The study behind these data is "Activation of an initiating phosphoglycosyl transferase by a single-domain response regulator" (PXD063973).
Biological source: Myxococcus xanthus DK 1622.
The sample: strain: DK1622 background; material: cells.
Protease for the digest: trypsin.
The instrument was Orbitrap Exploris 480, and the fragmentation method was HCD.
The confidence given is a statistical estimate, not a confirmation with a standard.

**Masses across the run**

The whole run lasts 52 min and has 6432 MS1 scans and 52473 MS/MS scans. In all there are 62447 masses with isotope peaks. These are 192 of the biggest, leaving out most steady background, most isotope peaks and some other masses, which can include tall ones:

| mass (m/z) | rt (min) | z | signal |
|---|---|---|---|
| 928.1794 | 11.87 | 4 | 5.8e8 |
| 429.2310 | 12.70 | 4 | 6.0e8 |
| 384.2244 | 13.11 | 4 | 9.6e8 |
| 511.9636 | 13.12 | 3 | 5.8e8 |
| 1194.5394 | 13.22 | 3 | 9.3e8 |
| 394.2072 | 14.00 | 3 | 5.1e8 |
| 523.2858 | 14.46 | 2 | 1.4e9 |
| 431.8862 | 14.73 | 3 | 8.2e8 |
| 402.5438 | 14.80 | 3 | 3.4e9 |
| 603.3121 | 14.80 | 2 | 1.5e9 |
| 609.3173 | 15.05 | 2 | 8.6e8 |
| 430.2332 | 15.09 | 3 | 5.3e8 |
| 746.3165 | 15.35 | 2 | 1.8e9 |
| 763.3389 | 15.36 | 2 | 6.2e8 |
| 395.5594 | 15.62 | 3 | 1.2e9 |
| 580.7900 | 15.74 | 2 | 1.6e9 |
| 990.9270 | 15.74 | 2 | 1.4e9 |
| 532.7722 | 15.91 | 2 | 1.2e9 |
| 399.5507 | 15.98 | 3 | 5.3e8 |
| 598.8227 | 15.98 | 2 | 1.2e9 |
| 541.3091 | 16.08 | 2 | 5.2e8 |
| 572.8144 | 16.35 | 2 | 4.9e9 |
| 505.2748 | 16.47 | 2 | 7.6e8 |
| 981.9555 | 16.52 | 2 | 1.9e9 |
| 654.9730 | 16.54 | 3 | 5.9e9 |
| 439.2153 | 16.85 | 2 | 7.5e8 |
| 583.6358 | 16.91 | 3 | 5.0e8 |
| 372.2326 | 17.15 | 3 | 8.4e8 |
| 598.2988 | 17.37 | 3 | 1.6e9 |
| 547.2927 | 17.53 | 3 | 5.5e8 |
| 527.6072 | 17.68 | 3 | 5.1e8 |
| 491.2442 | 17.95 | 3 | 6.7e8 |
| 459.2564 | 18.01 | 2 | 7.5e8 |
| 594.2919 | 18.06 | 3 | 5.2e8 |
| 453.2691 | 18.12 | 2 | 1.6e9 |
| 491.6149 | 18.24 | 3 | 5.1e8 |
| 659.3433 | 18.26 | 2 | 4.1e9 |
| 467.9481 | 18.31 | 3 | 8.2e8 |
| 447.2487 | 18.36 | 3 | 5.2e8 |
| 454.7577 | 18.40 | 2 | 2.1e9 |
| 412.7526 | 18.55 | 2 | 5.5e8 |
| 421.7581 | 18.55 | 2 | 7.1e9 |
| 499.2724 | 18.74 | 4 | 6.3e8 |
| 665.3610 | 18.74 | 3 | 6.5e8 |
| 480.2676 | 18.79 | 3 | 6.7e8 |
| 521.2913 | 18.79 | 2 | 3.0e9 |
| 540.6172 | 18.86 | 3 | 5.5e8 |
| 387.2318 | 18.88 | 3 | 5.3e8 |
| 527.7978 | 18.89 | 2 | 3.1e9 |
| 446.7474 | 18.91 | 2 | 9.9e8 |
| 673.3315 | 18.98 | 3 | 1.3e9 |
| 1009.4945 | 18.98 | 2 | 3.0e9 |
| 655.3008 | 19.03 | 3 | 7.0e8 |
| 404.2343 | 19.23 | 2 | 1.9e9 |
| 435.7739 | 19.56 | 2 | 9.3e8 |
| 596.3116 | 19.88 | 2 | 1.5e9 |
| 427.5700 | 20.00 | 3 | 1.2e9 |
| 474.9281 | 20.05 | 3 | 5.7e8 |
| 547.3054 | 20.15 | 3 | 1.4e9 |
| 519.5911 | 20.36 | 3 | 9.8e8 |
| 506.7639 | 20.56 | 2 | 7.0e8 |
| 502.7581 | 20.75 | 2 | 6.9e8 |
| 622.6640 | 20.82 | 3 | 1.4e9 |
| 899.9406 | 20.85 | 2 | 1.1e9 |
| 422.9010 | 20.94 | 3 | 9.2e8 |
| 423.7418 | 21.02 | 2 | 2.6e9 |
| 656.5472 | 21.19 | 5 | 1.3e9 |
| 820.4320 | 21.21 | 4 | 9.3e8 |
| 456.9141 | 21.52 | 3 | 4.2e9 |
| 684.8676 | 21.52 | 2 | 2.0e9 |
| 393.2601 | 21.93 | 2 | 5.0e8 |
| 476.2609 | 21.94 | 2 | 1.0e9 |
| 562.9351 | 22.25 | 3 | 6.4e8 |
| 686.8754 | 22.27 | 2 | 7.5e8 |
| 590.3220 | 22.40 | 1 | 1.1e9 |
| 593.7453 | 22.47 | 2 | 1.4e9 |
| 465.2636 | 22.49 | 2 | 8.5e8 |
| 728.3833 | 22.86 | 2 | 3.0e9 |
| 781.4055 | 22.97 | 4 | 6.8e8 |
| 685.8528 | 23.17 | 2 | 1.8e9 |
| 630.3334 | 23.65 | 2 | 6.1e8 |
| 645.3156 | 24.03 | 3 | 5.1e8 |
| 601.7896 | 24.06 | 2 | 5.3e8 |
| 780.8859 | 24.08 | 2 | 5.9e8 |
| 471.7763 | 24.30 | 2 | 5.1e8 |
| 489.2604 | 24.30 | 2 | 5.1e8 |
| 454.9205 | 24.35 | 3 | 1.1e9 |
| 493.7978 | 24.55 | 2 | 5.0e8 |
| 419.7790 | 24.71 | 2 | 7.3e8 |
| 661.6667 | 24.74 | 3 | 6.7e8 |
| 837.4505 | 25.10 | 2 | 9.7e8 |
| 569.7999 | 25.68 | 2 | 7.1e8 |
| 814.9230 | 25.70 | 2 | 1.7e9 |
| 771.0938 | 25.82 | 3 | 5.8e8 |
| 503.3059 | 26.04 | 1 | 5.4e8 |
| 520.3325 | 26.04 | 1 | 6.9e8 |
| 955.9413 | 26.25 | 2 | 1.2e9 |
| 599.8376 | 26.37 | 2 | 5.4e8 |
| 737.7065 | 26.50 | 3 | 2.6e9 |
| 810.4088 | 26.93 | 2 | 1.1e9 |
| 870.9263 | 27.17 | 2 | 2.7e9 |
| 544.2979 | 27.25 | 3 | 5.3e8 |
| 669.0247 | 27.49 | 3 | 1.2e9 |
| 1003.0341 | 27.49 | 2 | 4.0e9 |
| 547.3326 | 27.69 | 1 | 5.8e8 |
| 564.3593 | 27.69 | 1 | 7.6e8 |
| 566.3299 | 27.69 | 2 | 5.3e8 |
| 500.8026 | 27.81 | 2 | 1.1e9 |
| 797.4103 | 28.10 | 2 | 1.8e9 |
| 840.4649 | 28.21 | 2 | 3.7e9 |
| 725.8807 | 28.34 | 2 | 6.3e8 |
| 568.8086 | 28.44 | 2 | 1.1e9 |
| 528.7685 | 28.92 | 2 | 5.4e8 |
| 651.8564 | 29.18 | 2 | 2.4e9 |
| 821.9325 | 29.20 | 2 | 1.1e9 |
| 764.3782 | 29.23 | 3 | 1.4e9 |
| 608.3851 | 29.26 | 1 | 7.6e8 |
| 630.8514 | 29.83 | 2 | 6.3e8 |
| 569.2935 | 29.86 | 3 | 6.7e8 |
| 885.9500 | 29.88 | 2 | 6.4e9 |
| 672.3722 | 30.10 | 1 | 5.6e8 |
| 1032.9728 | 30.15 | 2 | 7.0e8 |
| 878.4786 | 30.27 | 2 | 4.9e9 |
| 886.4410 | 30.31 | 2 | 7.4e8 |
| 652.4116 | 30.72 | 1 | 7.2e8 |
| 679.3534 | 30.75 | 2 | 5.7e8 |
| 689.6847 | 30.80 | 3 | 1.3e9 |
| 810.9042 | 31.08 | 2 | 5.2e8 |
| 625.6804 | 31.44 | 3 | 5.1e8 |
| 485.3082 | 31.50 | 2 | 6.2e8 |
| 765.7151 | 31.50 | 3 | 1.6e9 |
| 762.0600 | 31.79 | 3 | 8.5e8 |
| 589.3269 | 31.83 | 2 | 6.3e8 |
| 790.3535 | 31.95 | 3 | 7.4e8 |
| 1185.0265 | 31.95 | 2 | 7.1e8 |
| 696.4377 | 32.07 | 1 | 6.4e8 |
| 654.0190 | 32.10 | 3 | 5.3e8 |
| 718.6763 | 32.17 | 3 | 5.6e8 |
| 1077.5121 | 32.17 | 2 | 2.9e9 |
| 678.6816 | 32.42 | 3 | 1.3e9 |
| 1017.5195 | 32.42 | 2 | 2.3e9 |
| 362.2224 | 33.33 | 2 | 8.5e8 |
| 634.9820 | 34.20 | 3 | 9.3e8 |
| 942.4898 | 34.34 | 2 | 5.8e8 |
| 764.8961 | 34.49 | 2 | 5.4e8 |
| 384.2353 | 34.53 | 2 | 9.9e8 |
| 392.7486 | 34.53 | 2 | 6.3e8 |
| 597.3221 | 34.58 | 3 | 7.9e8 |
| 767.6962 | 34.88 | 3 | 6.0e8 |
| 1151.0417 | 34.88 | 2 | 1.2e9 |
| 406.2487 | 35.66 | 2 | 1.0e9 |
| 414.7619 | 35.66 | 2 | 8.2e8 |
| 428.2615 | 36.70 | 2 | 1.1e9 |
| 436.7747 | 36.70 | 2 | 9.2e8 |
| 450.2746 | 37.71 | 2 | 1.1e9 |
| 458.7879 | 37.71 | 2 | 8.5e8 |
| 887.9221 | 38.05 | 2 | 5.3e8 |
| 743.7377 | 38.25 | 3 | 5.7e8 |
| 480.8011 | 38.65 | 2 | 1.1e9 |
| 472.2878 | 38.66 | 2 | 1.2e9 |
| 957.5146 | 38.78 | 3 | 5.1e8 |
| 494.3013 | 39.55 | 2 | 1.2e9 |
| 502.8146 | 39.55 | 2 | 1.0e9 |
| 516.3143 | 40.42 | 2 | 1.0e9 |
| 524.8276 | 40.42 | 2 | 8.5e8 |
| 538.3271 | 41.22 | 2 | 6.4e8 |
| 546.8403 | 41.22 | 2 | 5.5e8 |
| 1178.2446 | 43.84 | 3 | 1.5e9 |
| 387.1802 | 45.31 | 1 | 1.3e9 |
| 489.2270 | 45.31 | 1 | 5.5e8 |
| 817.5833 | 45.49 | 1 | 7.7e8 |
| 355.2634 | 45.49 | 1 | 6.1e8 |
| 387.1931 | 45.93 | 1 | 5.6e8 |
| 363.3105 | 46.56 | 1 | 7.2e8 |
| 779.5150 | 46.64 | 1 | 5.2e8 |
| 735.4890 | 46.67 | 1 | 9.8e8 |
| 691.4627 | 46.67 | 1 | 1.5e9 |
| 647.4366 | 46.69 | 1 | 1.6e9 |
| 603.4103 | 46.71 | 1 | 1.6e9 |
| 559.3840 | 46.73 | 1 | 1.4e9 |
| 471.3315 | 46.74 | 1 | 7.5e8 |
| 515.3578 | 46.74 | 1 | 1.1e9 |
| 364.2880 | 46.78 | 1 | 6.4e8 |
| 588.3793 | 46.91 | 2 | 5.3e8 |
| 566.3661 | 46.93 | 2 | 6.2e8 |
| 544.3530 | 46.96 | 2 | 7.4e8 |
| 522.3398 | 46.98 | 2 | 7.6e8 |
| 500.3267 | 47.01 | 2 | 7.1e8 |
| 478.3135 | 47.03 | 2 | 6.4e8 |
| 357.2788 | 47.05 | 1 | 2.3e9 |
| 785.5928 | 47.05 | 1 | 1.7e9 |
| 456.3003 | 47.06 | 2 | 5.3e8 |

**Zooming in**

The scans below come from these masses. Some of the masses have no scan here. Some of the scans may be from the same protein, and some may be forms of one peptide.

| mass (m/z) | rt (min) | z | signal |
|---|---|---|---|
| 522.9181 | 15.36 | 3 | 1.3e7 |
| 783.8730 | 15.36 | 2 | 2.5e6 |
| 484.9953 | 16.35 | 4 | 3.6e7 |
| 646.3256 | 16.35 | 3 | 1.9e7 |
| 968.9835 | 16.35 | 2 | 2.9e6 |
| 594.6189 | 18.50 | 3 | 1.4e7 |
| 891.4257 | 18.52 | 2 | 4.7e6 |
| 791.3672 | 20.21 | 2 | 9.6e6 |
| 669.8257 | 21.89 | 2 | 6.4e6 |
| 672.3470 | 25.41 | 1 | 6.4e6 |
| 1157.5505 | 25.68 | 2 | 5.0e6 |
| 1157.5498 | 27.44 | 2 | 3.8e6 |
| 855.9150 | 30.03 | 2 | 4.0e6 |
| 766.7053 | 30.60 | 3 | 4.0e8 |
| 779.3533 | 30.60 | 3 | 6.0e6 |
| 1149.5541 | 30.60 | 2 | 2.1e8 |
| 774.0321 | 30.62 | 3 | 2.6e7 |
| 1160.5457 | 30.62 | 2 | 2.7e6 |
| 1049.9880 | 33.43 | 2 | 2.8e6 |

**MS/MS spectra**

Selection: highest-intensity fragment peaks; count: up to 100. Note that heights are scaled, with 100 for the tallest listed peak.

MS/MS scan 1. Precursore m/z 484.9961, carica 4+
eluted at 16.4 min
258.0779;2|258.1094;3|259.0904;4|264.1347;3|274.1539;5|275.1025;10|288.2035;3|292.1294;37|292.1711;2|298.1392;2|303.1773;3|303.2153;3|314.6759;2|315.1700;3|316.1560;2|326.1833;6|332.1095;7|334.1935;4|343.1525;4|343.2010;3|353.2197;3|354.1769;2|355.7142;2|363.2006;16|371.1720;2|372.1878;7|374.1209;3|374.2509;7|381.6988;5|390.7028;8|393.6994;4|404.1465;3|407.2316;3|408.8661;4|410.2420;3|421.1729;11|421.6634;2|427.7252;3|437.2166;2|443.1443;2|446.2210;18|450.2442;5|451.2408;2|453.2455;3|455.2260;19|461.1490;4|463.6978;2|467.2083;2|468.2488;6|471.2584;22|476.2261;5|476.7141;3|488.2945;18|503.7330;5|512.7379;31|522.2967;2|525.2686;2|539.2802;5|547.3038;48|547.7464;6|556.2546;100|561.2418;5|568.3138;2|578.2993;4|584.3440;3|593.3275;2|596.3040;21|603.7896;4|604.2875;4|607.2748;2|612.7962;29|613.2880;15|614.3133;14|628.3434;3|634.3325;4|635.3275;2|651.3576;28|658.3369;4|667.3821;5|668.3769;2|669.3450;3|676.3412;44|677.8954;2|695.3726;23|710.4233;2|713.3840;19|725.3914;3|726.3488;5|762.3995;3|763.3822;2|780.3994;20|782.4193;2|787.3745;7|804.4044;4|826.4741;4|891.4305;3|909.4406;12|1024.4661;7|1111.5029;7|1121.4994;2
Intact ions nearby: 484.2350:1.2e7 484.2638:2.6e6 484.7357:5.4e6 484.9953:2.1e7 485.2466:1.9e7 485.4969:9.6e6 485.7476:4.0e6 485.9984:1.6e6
Fragment annotation: 303.2153 y2, 374.2509 y3, 488.2945 y4, 651.3576 y5, 326.1833 y5^2, 780.3994 y6, 390.7028 y6^2, 909.4406 y7, 455.2260 y7^2, 1024.4661 y8, 512.7379 y8^2, 1111.5029 y9, 556.2546 y9^2, 371.1720 y9^3, 612.7962 y10^2, 408.8661 y10^3, 614.3133 b6, 713.3840 b7, 826.4741 b8, 634.3325 y5-NH3, 381.6988 y6-H2O^2, 891.4305 y7-H2O, 446.2210 y7-H2O^2, 503.7330 y8-H2O^2, 547.7464 y9-NH3^2, 603.7896 y10-H2O^2, 604.2875 y10-NH3^2, 353.2197 b3-H2O, 468.2488 b4-H2O, 539.2802 b5-H2O, 596.3040 b6-H2O, 695.3726 b7-H2O, 259.0904 internal EE, 332.1095 internal SDE, 372.1878 internal KDAG, 374.1209 internal DEE, 461.1490 internal SDEE
Potential peptides: {"ELKDAGVLSDEEYNAKR": "99%"}

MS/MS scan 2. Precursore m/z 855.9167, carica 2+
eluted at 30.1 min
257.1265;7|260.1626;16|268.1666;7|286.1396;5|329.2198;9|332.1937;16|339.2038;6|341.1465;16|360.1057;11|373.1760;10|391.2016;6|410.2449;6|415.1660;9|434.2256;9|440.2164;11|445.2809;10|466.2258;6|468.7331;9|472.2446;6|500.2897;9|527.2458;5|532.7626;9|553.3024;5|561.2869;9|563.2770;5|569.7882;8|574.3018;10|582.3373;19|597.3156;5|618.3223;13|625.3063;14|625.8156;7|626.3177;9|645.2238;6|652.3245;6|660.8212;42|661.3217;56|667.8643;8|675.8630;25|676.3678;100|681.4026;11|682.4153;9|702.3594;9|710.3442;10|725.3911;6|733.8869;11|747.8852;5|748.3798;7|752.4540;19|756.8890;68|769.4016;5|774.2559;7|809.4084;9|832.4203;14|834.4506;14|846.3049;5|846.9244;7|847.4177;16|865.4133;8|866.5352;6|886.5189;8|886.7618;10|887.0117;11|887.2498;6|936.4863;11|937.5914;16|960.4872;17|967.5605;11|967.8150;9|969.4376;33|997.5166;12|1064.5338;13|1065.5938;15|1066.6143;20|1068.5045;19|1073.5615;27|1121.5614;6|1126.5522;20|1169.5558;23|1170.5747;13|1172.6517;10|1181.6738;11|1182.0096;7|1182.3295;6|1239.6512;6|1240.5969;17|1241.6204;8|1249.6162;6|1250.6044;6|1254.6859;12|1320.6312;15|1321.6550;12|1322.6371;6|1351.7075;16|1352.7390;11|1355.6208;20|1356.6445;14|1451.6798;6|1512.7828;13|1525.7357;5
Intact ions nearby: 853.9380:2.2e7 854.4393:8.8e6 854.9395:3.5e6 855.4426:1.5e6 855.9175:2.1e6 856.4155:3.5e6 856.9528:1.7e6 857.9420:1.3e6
Fragment annotation: 260.1626 y3, 391.2016 y4, 574.3018 b6, 702.3594 b7, 865.4133 b8, 1064.5338 b10, 1249.6162 b12, 1320.6312 b13, 1451.6798 b14, 846.9244 prec-H2O^2, 847.4177 prec-NH3^2
Potential peptides: {"LAGGFQQYAQGQAMLGA": "90%"}

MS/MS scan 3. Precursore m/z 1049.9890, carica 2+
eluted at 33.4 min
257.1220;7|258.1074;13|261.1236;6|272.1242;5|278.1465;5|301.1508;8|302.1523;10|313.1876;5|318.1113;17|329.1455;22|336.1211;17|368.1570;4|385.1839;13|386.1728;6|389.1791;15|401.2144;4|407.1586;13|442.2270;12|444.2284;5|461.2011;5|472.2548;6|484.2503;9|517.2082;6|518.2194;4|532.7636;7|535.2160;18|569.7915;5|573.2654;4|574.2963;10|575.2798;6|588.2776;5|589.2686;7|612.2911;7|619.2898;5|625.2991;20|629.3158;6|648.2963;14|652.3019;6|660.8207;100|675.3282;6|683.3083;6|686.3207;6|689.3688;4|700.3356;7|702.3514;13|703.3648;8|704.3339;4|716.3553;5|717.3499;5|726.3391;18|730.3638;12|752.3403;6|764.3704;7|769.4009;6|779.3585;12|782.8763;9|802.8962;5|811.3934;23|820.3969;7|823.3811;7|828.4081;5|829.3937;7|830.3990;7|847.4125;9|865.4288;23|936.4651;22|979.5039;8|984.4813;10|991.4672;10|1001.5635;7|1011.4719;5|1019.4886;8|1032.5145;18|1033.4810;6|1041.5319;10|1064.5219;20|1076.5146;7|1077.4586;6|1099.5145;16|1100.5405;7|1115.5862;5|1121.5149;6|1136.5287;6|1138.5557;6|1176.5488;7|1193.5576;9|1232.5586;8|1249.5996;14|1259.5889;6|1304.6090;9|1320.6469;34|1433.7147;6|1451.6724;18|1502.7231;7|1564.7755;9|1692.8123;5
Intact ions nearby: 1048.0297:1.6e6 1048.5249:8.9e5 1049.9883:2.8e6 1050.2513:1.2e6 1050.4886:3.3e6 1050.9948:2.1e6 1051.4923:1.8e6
Compared with scan 2, the neutral mass is about 388.14 Da heavier. Shared peaks include scan 2's b6, b7, b8, b10, b12, b13 and b14. Moved by the same mass: that scan's y3 to 648.2963 (y7 here).
Fragment annotation: 336.1211 y3, 407.1586 y4, 535.2160 y6, 648.2963 y7, 574.2963 b6, 702.3514 b7, 865.4288 b8, 936.4651 b9, 1064.5219 b10, 1249.5996 b12, 1320.6469 b13, 1451.6724 b14, 1564.7755 b15, 1692.8123 b17, 318.1113 y3-H2O, 517.2082 y6-H2O, 847.4125 b8-H2O, 1232.5586 b12-NH3, 257.1220 internal AQG, 258.1074 internal AEG, 272.1242 internal AAE, 302.1523 internal MLG, 313.1876 internal LGAA, 329.1455 internal GAAE, 385.1839 internal AQGQ, 444.2284 internal QAML
Potential peptides: {"LAGGFQQYAQGQAMLGAAEGM": "99%"}

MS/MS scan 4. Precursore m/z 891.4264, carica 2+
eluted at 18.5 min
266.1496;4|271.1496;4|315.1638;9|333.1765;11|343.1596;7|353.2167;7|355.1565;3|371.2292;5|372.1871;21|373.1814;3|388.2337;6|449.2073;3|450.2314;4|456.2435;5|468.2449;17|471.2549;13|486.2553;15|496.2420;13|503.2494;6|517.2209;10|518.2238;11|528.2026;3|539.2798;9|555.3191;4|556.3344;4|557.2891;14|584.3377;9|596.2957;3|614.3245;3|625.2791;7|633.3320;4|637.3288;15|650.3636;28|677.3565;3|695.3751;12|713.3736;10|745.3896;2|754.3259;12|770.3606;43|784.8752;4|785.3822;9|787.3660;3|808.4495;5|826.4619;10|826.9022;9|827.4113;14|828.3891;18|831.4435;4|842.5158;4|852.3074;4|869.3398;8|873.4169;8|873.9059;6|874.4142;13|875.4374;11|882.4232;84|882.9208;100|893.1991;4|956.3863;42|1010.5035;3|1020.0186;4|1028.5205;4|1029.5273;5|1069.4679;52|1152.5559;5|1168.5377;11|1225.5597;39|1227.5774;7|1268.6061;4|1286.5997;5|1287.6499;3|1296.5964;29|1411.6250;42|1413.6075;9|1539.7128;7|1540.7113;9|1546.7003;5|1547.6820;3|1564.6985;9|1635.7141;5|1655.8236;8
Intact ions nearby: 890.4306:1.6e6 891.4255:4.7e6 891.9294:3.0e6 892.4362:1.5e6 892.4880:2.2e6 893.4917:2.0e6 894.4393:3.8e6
Against scan 1, this peptide measures about 155.12 Da lighter. The peaks in common include scan 1's b6, b7 and b8. Shifted by that mass: that scan's y4 to 333.1765 (y3 here), y5 to 496.2420 (y4 here), y6 to 625.2791 (y5 here), y7 to 754.3259 (y6 here), y8 to 869.3398 (y7 here).
Fragment annotation: 333.1765 y3, 496.2420 y4, 625.2791 y5, 754.3259 y6, 869.3398 y7, 956.3863 y8, 1069.4679 y9, 1168.5377 y10, 1225.5597 y11, 1296.5964 y12, 1411.6250 y13, 1539.7128 y14, 770.3606 y14^2, 826.9022 y15^2, 371.2292 b3, 486.2553 b4, 557.2891 b5, 614.3245 b6, 713.3736 b7, 826.4619 b8, 1028.5205 b10, 1286.5997 b12, 1564.6985 b14, 1635.7141 b15, 315.1638 y3-H2O, 353.2167 b3-H2O, 468.2449 b4-H2O, 539.2798 b5-H2O, 596.2957 b6-H2O, 695.3751 b7-H2O, 808.4495 b8-H2O, 1010.5035 b10-H2O, 1268.6061 b12-H2O, 1546.7003 b14-H2O, 1547.6820 b14-NH3, 882.4232 prec-H2O^2, 882.9208 prec-NH3^2, 343.1596 internal DAGV, 372.1871 internal KDAG, 827.4113 y15^2 isotope, 1029.5273 b10 isotope, 1540.7113 y14 isotope
Potential peptides: {"ELKDAGVLSDEEYN[+0.9840]AK": "99%"}

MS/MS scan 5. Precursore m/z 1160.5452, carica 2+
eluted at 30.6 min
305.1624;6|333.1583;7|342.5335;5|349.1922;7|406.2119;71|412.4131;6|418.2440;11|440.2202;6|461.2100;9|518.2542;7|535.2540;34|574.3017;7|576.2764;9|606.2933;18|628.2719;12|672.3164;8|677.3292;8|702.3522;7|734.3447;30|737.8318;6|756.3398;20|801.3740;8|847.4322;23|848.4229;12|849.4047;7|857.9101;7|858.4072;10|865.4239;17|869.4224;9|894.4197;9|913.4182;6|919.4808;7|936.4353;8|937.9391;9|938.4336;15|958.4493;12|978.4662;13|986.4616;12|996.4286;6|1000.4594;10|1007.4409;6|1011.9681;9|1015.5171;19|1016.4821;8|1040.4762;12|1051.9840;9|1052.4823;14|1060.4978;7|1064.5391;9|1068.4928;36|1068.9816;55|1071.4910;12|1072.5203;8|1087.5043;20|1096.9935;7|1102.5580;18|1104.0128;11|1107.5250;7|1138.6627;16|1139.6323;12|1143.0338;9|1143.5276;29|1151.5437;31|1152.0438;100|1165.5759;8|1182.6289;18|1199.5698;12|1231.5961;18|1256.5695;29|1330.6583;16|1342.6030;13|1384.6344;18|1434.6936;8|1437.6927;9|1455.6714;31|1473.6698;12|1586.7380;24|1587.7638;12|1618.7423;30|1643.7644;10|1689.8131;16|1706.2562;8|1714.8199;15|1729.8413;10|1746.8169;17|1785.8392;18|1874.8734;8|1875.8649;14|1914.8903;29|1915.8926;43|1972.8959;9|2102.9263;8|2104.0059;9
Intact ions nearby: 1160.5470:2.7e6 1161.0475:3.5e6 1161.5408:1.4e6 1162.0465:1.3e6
Fragment annotation: no ion series assigned
Potential peptides: no peptide assigned

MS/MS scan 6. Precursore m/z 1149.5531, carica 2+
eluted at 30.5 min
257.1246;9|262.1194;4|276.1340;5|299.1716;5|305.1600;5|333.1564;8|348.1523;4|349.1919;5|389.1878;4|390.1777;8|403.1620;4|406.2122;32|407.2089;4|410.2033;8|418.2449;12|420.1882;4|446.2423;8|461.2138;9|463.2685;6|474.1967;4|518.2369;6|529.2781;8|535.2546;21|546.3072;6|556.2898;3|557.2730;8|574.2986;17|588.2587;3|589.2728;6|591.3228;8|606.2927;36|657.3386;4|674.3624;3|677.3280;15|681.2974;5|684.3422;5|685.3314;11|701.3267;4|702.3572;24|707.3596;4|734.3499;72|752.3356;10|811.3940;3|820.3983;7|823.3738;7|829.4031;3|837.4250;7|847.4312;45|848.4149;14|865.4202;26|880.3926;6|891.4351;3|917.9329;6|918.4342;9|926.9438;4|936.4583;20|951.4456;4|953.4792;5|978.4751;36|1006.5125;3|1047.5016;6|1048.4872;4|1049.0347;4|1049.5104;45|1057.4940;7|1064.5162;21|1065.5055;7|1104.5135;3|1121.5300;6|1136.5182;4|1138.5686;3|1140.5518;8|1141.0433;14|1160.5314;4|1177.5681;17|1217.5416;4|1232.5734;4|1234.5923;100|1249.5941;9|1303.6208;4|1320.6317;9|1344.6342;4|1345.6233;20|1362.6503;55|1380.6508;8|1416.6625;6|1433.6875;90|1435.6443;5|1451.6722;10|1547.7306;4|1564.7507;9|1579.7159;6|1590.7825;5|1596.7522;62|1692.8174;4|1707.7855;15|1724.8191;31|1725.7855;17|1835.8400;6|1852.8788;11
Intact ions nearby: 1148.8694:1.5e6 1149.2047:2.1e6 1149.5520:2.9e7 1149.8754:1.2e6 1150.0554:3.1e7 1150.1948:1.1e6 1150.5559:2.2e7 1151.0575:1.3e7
Relative to scan 3, the neutral mass is about 199.13 Da heavier. The peaks in common include scan 3's b8, b9, b10, b12, b13, b14, b15 and b17. Moved by the same mass: that scan's y3 to 535.2546 (y5 here), y4 to 606.2927 (y6 here), y6 to 734.3499 (y8 here), y7 to 847.4312 (y9 here).
Fragment annotation: 349.1919 y3, 406.2122 y4, 535.2546 y5, 606.2927 y6, 677.3280 y7, 734.3499 y8, 847.4312 y9, 978.4751 y10, 1049.5104 y11, 1177.5681 y12, 1234.5923 y13, 1362.6503 y14, 1433.6875 y15, 1596.7522 y16, 1724.8191 y17, 1852.8788 y18, 926.9438 y18^2, 1057.4940 y21^2, 299.1716 b4, 446.2423 b5, 574.2986 b6, 702.3572 b7, 865.4202 b8, 936.4583 b9, 1064.5162 b10, 1121.5300 b11, 1249.5941 b12, 1320.6317 b13, 1451.6722 b14, 1564.7507 b15, 1692.8174 b17, 389.1878 y4-NH3, 1344.6342 y14-H2O, 1345.6233 y14-NH3, 1416.6625 y15-NH3, 1579.7159 y16-NH3, 1707.7855 y17-NH3, 1835.8400 y18-NH3, 917.9329 y18-H2O^2, 1048.4872 y21-H2O^2, 556.2898 b6-H2O, 557.2730 b6-NH3, 684.3422 b7-H2O, 685.3314 b7-NH3, 1104.5135 b11-NH3, 1232.5734 b12-NH3, 1547.7306 b15-NH3, 418.2449 a5, 546.3072 a6, 674.3624 a7, 837.4250 a8, 1140.5518 prec-H2O^2, 1141.0433 prec-NH3^2, 257.1246 internal QQ, 262.1194 internal GGF, 276.1340 internal FQ, 333.1564 internal GFQ, 390.1777 internal GGFQ, 420.1882 internal QQY, 461.2138 internal GFQQ, 918.4342 y18-H2O^2 isotope
Potential peptides: {"LAGGFQQYAQGQAMLGAAEGMAK": "99%"}

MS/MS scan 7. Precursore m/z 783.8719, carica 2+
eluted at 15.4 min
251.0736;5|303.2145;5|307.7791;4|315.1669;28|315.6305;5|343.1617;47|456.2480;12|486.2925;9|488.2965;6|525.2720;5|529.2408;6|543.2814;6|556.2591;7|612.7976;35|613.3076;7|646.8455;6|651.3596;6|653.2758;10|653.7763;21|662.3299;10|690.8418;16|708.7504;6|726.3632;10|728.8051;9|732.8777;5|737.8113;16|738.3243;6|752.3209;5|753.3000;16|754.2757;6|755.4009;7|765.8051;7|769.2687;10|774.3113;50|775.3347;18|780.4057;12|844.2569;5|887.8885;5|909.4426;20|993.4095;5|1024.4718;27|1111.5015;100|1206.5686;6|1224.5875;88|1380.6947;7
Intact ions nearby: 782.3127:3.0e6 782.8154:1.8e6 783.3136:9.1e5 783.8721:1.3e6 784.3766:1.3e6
Against scan 1, this peptide measures about 370.23 Da lighter. Shared peaks include scan 1's y4, y5, y6, y7, y8, y9, y9^2 and y10^2. Moved by the same mass: that scan's b7 to 343.1617 (b4 here), b8 to 456.2480 (b5 here).
Fragment annotation: 303.2145 y2, 488.2965 y4, 651.3596 y5, 780.4057 y6, 909.4426 y7, 1024.4718 y8, 1111.5015 y9, 556.2591 y9^2, 1224.5875 y10, 612.7976 y10^2, 662.3299 y11^2, 1380.6947 y12, 690.8418 y12^2, 726.3632 y13^2, 343.1617 b4, 456.2480 b5, 543.2814 b6, 1206.5686 y10-H2O, 525.2720 b6-H2O, 315.1669 a4
Potential peptides: {"DAGVLSDEEYNAKR": "99%"}

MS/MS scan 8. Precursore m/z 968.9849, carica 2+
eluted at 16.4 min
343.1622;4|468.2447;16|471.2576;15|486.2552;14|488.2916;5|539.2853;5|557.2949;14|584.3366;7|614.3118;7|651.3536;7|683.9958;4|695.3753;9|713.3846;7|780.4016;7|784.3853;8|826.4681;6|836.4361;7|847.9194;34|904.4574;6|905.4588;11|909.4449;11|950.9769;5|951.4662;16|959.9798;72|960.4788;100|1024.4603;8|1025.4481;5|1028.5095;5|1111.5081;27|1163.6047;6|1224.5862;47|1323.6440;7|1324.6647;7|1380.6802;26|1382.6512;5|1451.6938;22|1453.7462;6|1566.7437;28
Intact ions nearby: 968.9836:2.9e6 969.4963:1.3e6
The same neutral mass as scan 1, in a different charge state and at about the same time. Recurring here: scan 1's b7, b8, y4, y5, y6, y7, y8 and y9.
Fragment annotation: 488.2916 y4, 651.3536 y5, 780.4016 y6, 909.4449 y7, 1024.4603 y8, 1111.5081 y9, 1224.5862 y10, 1323.6440 y11, 1380.6802 y12, 1451.6938 y13, 1566.7437 y14, 847.9194 y15^2, 904.4574 y16^2, 486.2552 b4, 557.2949 b5, 614.3118 b6, 713.3846 b7, 826.4681 b8, 1028.5095 b10, 468.2447 b4-H2O, 539.2853 b5-H2O, 695.3753 b7-H2O, 959.9798 prec-H2O^2, 960.4788 prec-NH3^2, 343.1622 internal DAGV
Potential peptides: {"ELKDAGVLSDEEYNAKR": "99%"}

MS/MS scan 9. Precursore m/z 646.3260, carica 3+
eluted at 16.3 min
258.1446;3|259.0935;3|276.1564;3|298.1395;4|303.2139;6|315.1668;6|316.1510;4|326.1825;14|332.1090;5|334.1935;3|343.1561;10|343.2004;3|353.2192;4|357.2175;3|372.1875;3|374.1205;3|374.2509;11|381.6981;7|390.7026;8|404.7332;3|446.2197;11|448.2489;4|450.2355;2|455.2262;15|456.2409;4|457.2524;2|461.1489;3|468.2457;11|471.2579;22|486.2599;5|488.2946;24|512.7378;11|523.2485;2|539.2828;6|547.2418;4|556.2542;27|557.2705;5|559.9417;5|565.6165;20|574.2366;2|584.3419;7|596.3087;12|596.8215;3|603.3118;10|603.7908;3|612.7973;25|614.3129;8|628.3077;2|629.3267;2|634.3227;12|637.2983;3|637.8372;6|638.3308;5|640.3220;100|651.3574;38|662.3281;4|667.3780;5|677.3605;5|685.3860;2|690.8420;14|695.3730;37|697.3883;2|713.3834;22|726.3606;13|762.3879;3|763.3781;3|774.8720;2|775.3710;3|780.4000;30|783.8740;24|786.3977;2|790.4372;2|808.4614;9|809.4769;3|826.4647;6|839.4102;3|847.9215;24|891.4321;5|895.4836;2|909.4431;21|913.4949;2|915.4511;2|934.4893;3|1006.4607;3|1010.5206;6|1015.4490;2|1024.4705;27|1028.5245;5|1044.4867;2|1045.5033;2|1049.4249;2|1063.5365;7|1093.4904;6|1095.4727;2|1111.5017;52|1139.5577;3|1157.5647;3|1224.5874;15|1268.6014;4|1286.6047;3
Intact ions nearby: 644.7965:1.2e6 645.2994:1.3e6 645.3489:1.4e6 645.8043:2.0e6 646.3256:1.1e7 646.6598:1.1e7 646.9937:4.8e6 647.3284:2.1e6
The same neutral mass as scan 1, at another charge and at about the same time. The peaks in common include scan 1's y6^2, y7, y7^2, y8, y8^2, y9, y9^2 and y10^2.
Fragment annotation: 303.2139 y2, 374.2509 y3, 488.2946 y4, 651.3574 y5, 326.1825 y5^2, 780.4000 y6, 390.7026 y6^2, 909.4431 y7, 455.2262 y7^2, 1024.4705 y8, 512.7378 y8^2, 1111.5017 y9, 556.2542 y9^2, 1224.5874 y10, 612.7973 y10^2, 662.3281 y11^2, 690.8420 y12^2, 726.3606 y13^2, 783.8740 y14^2, 847.9215 y15^2, 565.6165 y15^3, 603.3118 y16^3, 486.2599 b4, 614.3129 b6, 713.3834 b7, 826.4647 b8, 913.4949 b9, 457.2524 b9^2, 1028.5245 b10, 1157.5647 b11, 1286.6047 b12, 762.3879 y6-H2O, 763.3781 y6-NH3, 381.6981 y6-H2O^2, 891.4321 y7-H2O, 446.2197 y7-H2O^2, 1006.4607 y8-H2O, 1093.4904 y9-H2O, 603.7908 y10-H2O^2, 774.8720 y14-H2O^2, 839.4102 y15-NH3^2, 353.2192 b3-H2O, 468.2457 b4-H2O, 539.2828 b5-H2O, 596.3087 b6-H2O, 695.3730 b7-H2O, 808.4614 b8-H2O, 404.7332 b8-H2O^2, 895.4836 b9-H2O, 448.2489 b9-H2O^2, 1010.5206 b10-H2O, 1139.5577 b11-H2O, 1268.6014 b12-H2O, 685.3860 a7, 640.3220 prec-H2O^3, 259.0935 internal EE, 298.1395 internal LSD-H2O, 315.1668 internal KDA, 316.1510 internal LSD, 332.1090 internal SDE, 372.1875 internal KDAG, 374.1205 internal DEE, 461.1489 internal SDEE, 775.3710 y14-H2O^2 isotope
Potential peptides: {"ELKDAGVLSDEEYNAKR": "99%"}

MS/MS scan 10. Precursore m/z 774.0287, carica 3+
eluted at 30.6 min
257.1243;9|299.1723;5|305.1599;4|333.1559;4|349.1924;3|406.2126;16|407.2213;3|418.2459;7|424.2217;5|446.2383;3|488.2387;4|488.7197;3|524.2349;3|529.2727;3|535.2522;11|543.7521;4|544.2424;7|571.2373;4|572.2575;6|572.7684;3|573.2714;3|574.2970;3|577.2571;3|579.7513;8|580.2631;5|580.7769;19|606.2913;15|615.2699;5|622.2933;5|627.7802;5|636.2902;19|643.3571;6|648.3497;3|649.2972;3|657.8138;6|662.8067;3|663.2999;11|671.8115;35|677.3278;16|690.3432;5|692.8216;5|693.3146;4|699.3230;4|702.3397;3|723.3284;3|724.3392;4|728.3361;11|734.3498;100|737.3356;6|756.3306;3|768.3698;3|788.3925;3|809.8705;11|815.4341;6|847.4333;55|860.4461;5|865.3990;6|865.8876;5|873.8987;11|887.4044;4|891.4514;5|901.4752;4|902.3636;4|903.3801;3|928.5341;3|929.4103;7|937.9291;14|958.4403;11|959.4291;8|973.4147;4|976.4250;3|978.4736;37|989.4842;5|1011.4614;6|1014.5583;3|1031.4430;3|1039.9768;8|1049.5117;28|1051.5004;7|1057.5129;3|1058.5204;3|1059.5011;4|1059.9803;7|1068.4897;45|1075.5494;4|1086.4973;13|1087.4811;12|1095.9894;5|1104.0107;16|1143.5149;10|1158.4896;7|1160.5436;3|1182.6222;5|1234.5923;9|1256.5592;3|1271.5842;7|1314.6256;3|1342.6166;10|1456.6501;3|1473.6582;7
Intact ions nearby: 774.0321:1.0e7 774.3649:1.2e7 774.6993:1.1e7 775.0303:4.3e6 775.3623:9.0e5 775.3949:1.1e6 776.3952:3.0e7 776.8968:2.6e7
Fragment annotation: no ion series assigned
Potential peptides: not identified

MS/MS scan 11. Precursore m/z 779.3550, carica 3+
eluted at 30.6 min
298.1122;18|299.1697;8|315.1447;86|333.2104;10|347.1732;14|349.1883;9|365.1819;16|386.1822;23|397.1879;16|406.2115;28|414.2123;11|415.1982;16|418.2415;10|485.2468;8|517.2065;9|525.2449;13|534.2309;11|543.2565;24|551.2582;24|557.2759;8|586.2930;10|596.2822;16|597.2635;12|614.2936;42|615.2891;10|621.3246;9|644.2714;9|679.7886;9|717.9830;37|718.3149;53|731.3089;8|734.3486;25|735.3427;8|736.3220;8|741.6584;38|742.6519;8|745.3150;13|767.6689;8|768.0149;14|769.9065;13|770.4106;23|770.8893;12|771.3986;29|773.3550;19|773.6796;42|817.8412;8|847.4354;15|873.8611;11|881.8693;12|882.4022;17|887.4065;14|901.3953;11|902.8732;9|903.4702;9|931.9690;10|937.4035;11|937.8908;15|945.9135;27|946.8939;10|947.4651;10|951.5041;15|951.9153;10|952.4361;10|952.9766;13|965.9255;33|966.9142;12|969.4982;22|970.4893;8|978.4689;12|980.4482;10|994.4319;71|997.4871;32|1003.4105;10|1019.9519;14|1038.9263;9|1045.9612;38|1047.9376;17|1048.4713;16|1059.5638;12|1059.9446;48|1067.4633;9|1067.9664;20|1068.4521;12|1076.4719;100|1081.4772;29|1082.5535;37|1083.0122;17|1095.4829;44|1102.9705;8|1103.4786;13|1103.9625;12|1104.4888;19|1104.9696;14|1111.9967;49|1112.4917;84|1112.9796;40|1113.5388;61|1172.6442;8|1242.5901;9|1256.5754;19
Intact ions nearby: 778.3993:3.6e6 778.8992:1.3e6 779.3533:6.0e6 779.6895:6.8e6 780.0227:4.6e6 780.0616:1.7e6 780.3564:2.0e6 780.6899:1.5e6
Fragment annotation: no ion series assigned
Potential peptides: no confident match

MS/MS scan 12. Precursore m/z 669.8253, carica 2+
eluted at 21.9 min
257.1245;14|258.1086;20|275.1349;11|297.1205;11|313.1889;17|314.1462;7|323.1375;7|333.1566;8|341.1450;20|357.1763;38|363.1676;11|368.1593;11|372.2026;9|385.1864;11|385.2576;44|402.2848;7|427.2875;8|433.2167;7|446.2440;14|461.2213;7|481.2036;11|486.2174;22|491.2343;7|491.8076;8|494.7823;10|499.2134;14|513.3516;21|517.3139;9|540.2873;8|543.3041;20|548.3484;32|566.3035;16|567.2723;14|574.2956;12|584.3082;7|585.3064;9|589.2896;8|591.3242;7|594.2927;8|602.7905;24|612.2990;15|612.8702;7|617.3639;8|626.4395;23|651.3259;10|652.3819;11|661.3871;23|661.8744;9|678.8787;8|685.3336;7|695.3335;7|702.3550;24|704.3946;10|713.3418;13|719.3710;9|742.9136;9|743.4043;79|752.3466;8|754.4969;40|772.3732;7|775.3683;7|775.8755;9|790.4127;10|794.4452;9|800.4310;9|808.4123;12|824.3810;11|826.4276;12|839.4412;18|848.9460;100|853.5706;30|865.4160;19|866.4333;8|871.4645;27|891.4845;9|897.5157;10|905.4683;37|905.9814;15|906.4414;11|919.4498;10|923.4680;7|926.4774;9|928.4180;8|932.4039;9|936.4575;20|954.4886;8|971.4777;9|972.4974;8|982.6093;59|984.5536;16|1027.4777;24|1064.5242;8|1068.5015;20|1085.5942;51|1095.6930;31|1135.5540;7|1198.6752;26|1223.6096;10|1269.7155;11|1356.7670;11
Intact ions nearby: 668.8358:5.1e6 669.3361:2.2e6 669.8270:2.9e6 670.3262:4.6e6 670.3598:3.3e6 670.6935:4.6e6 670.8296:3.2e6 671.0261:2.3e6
Relative to scan 2, this peptide measures about 372.18 Da lighter. The peaks in common include that scan's b6, b7, b8 and b10.
Fragment annotation: 275.1349 y3, 446.2440 b5, 574.2956 b6, 702.3550 b7, 865.4160 b8, 936.4575 b9, 1064.5242 b10, 257.1245 y3-H2O, 258.1086 y3-NH3, 685.3336 b7-NH3
Potential peptides: {"LAGGFQQYAQGQA": "85%"}

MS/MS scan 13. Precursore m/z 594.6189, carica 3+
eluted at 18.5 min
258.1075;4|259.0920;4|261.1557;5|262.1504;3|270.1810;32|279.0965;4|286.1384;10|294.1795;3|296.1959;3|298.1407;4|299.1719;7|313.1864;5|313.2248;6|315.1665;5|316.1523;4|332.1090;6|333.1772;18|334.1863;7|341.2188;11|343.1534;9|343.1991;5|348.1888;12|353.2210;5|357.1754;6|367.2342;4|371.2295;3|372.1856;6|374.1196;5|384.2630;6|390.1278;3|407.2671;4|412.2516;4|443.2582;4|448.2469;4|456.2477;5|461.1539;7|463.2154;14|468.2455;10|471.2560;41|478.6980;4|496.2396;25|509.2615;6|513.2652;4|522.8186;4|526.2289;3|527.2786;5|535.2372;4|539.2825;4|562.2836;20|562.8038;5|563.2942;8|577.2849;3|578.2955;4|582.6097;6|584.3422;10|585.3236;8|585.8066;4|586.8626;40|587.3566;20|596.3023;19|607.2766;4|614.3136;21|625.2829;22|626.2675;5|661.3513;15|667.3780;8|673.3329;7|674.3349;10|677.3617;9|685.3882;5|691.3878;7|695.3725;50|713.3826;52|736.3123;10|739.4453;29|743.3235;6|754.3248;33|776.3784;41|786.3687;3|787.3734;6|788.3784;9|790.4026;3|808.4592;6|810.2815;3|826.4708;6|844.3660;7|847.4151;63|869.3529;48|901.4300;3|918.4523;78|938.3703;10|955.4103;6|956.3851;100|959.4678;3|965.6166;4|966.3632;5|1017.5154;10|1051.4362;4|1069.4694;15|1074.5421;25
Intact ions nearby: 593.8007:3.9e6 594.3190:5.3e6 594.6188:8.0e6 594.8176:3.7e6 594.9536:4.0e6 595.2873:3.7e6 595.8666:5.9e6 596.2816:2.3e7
Same neutral mass as scan 4, at another charge and at about the same time. Recurring here: that scan's b8, y3, y4, y5, y6, y7, y8 and y9.
Fragment annotation: 333.1772 y3, 496.2396 y4, 625.2829 y5, 754.3248 y6, 869.3529 y7, 956.3851 y8, 478.6980 y8^2, 1069.4694 y9, 535.2372 y9^2, 371.2295 b3, 614.3136 b6, 713.3826 b7, 826.4708 b8, 315.1665 y3-H2O, 316.1523 y3-NH3, 607.2766 y5-H2O, 736.3123 y6-H2O, 938.3703 y8-H2O, 526.2289 y9-H2O^2, 353.2210 b3-H2O, 468.2455 b4-H2O, 539.2825 b5-H2O, 596.3023 b6-H2O, 695.3725 b7-H2O, 348.1888 b7-H2O^2, 808.4592 b8-H2O, 448.2469 b9-H2O^2, 685.3882 a7, 270.1810 internal GVL, 332.1090 internal SDE, 341.2188 internal AGVL, 372.1856 internal KDAG, 374.1196 internal DEE, 461.1539 internal SDEE
Potential peptides: {"ELKDAGVLSDEEYN[+0.9840]AK": "95%"}

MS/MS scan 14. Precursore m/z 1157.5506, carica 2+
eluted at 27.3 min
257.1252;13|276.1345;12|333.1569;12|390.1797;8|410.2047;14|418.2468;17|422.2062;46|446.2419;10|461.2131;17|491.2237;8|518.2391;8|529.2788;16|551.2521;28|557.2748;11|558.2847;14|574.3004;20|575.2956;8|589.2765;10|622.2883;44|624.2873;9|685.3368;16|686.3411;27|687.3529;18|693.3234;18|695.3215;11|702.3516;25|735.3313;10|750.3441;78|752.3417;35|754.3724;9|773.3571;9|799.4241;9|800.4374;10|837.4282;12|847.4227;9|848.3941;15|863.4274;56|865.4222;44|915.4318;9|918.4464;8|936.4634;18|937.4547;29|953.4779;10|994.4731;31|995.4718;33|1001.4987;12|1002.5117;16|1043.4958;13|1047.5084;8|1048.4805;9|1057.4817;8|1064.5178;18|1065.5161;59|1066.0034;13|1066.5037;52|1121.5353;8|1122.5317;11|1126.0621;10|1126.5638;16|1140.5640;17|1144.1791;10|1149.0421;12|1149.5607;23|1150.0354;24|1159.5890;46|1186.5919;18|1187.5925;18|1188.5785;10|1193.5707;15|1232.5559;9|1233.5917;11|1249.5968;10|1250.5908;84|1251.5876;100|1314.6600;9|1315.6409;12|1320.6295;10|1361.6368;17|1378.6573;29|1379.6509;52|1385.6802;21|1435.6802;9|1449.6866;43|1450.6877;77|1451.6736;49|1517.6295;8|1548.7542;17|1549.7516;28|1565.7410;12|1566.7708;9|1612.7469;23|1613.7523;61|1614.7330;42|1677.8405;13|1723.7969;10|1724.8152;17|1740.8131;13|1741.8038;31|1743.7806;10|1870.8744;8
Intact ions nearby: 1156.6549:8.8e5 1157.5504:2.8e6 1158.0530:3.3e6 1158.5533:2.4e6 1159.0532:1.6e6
Compared with scan 6, the neutral mass is about 15.99 Da heavier. Shared peaks include that scan's b7, b8, b9, b10, b11, b12, b13 and b14. Shifted by that mass: that scan's y4 to 422.2062, y5 to 551.2521, y6 to 622.2883, y7 to 693.3234, y8 to 750.3441.
Fragment annotation: 422.2062 y4, 551.2521 y5, 622.2883 y6, 693.3234 y7, 750.3441 y8, 863.4274 y9, 994.4731 y10, 1065.5161 y11, 1193.5707 y12, 1250.5908 y13, 1378.6573 y14, 1449.6866 y15, 1612.7469 y16, 1740.8131 y17, 446.2419 b5, 574.3004 b6, 702.3516 b7, 865.4222 b8, 936.4634 b9, 1064.5178 b10, 1121.5353 b11, 1249.5968 b12, 1320.6295 b13, 1451.6736 b14, 1048.4805 y11-NH3, 1186.5919 y13-CH4SO, 1361.6368 y14-NH3, 1385.6802 y15-CH4SO, 1548.7542 y16-CH4SO, 1723.7969 y17-NH3, 557.2748 b6-NH3, 685.3368 b7-NH3, 847.4227 b8-H2O, 848.3941 b8-NH3, 918.4464 b9-H2O, 1047.5084 b10-NH3, 1232.5559 b12-NH3, 418.2468 a5, 837.4282 a8, 1149.0421 prec-NH3^2, 257.1252 internal QQ, 276.1345 internal FQ, 333.1569 internal GFQ, 390.1797 internal GGFQ, 461.2131 internal GFQQ, 491.2237 internal QQYA, 995.4718 y10 isotope, 1122.5317 b11 isotope, 1187.5925 y13-CH4SO isotope, 1251.5876 y13 isotope, 1549.7516 y16-CH4SO isotope
Potential peptides: {"LAGGFQQYAQGQAMLGAAEGM[+15.9949]AK": "99%"}

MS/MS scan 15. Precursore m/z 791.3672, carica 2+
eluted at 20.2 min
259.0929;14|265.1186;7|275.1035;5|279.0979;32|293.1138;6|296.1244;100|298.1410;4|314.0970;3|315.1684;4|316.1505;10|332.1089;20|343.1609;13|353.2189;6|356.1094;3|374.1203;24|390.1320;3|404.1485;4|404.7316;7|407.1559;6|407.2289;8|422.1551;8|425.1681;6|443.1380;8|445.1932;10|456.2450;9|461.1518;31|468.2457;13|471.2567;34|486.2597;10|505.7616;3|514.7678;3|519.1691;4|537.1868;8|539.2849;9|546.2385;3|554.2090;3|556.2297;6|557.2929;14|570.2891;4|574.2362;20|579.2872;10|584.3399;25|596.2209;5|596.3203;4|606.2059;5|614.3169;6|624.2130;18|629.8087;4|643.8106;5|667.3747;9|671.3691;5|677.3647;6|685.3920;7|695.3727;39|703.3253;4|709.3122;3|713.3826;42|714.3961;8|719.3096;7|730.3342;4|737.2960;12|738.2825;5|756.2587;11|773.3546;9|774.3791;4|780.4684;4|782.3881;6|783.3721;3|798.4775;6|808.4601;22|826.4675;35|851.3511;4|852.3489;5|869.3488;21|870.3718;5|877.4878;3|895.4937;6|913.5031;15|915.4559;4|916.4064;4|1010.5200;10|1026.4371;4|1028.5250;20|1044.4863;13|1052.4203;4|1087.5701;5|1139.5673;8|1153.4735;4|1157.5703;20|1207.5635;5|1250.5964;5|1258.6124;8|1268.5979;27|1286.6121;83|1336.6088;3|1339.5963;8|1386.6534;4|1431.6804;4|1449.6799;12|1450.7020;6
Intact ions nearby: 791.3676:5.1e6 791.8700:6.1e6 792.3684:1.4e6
Relative to scan 8, the neutral mass is about 355.24 Da lighter. The peaks in common include scan 8's b4, b5, b6, b7, b8 and b10. Shifted by that mass: scan 8's y5 to 296.1244 (y2 here), y6 to 425.1681 (y3 here), y7 to 554.2090 (y4 here), y10 to 869.3488 (y7 here).
Fragment annotation: 296.1244 y2, 425.1681 y3, 554.2090 y4, 869.3488 y7, 1339.5963 y12, 486.2597 b4, 557.2929 b5, 614.3169 b6, 713.3826 b7, 826.4675 b8, 913.5031 b9, 1028.5250 b10, 514.7678 b10^2, 1157.5703 b11, 579.2872 b11^2, 1286.6121 b12, 643.8106 b12^2, 1449.6799 b13, 279.0979 y2-NH3, 407.1559 y3-H2O, 537.1868 y4-NH3, 851.3511 y7-H2O, 353.2189 b3-H2O, 468.2457 b4-H2O, 539.2849 b5-H2O, 695.3727 b7-H2O, 808.4601 b8-H2O, 404.7316 b8-H2O^2, 895.4937 b9-H2O, 1010.5200 b10-H2O, 505.7616 b10-H2O^2, 1139.5673 b11-H2O, 570.2891 b11-H2O^2, 1268.5979 b12-H2O, 1431.6804 b13-H2O, 685.3920 a7, 798.4775 a8, 1258.6124 a12, 259.0929 internal EE, 265.1186 internal EY-CO, 275.1035 internal EY-H2O, 293.1138 internal EY, 298.1410 internal LSD-H2O, 314.0970 internal SDE-H2O, 315.1684 internal KDA, 316.1505 internal LSD, 332.1089 internal SDE, 343.1609 internal DAGV, 356.1094 internal DEE-H2O, 374.1203 internal DEE, 404.1485 internal EEY-H2O, 422.1551 internal EEY, 445.1932 internal LSDE, 461.1518 internal SDEE
Potential peptides: {"ELKDAGVLSDEEYN": "99%"}

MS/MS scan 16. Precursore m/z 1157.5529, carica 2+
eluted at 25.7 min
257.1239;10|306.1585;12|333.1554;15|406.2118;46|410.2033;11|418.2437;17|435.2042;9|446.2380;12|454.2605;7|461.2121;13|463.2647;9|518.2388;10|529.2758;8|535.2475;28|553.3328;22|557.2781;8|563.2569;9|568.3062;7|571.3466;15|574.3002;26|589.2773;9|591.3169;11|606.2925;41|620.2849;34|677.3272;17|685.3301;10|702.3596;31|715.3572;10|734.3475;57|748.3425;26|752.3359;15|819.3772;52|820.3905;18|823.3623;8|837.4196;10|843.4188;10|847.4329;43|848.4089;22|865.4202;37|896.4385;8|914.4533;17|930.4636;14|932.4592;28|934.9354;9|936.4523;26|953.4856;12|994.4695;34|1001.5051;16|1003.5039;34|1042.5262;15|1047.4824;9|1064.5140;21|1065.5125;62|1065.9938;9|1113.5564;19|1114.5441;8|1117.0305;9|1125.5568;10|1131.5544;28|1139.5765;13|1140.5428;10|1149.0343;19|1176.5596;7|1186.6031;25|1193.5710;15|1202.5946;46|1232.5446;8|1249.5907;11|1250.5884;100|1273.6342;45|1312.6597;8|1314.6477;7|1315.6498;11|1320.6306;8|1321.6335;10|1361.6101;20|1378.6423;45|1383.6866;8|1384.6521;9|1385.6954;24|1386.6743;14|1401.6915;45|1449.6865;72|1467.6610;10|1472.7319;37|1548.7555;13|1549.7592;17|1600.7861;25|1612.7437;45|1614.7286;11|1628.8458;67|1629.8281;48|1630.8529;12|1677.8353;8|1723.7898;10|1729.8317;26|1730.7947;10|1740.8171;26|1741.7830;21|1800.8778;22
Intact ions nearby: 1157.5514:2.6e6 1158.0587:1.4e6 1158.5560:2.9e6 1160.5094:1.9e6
The same precursor as scan 14, but 2 min earlier. A modification may sit on another residue here, which would move the fragments between the two sites. The peaks in common include scan 14's y10, y11, y12, y13, y14, y15, y16 and y17.
Fragment annotation: 406.2118 y4, 535.2475 y5, 606.2925 y6, 677.3272 y7, 734.3475 y8, 847.4329 y9, 994.4695 y10, 1065.5125 y11, 1193.5710 y12, 1250.5884 y13, 1378.6423 y14, 1449.6865 y15, 1612.7437 y16, 1740.8171 y17, 934.9354 y18^2, 446.2380 b5, 574.3002 b6, 702.3596 b7, 865.4202 b8, 936.4523 b9, 1064.5140 b10, 1249.5907 b12, 1320.6306 b13, 1467.6610 b14, 1001.5051 y11-CH4SO, 1314.6477 y14-CH4SO, 1361.6101 y14-NH3, 1548.7555 y16-CH4SO, 1723.7898 y17-NH3, 557.2781 b6-NH3, 685.3301 b7-NH3, 1047.4824 b10-NH3, 418.2437 a5, 837.4196 a8, 1125.5568 prec-CH4SO^2, 1149.0343 prec-NH3^2, 257.1239 internal QQ, 333.1554 internal GFQ, 461.2121 internal GFQQ, 1315.6498 y14-CH4SO isotope, 1321.6335 b13 isotope, 1549.7592 y16-CH4SO isotope
Potential peptides: {"LAGGFQQYAQGQAM[+15.9949]LGAAEGMAK": "99%"}

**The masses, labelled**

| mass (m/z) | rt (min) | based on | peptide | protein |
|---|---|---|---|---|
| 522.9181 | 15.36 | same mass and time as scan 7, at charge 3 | DAGVLSDEEYNAKR | Antifreeze protein (Q1D0V2) |
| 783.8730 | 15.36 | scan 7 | DAGVLSDEEYNAKR | Antifreeze protein (Q1D0V2) |
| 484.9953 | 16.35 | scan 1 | ELKDAGVLSDEEYNAKR | Antifreeze protein (Q1D0V2) |
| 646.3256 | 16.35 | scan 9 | ELKDAGVLSDEEYNAKR | Antifreeze protein (Q1D0V2) |
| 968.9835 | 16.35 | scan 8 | ELKDAGVLSDEEYNAKR | Antifreeze protein (Q1D0V2) |
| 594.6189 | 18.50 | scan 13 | ELKDAGVLSDEEYN[+0.9840]AK | Antifreeze protein (Q1D0V2) |
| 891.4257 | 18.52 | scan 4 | ELKDAGVLSDEEYN[+0.9840]AK | Antifreeze protein (Q1D0V2) |
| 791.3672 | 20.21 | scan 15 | ELKDAGVLSDEEYN | Antifreeze protein (Q1D0V2) |
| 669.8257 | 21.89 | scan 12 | LAGGFQQYAQGQA | Antifreeze protein (Q1D0V2) |
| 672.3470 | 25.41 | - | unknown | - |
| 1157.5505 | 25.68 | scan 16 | LAGGFQQYAQGQAM[+15.9949]LGAAEGMAK | Antifreeze protein (Q1D0V2) |
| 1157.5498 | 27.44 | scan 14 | LAGGFQQYAQGQAMLGAAEGM[+15.9949]AK | Antifreeze protein (Q1D0V2) |
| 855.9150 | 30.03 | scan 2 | LAGGFQQYAQGQAMLGA | Antifreeze protein (Q1D0V2) |
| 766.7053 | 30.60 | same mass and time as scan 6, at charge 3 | LAGGFQQYAQGQAMLGAAEGMAK | Antifreeze protein (Q1D0V2) |
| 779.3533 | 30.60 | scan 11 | unknown | - |
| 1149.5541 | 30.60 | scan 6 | LAGGFQQYAQGQAMLGAAEGMAK | Antifreeze protein (Q1D0V2) |
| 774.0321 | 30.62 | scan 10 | unknown | - |
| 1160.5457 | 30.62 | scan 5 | unknown | - |
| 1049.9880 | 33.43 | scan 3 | LAGGFQQYAQGQAMLGAAEGM | Antifreeze protein (Q1D0V2) |

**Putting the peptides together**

- Scans 1, 2, 3, 4, 6, 7, 8, 9, 12, 13, 14, 15 and 16: 8 peptides of Antifreeze protein (MXAN_5582, Q1D0V2). These scans cover residues 243-265 and 326-342 of its 349 residues.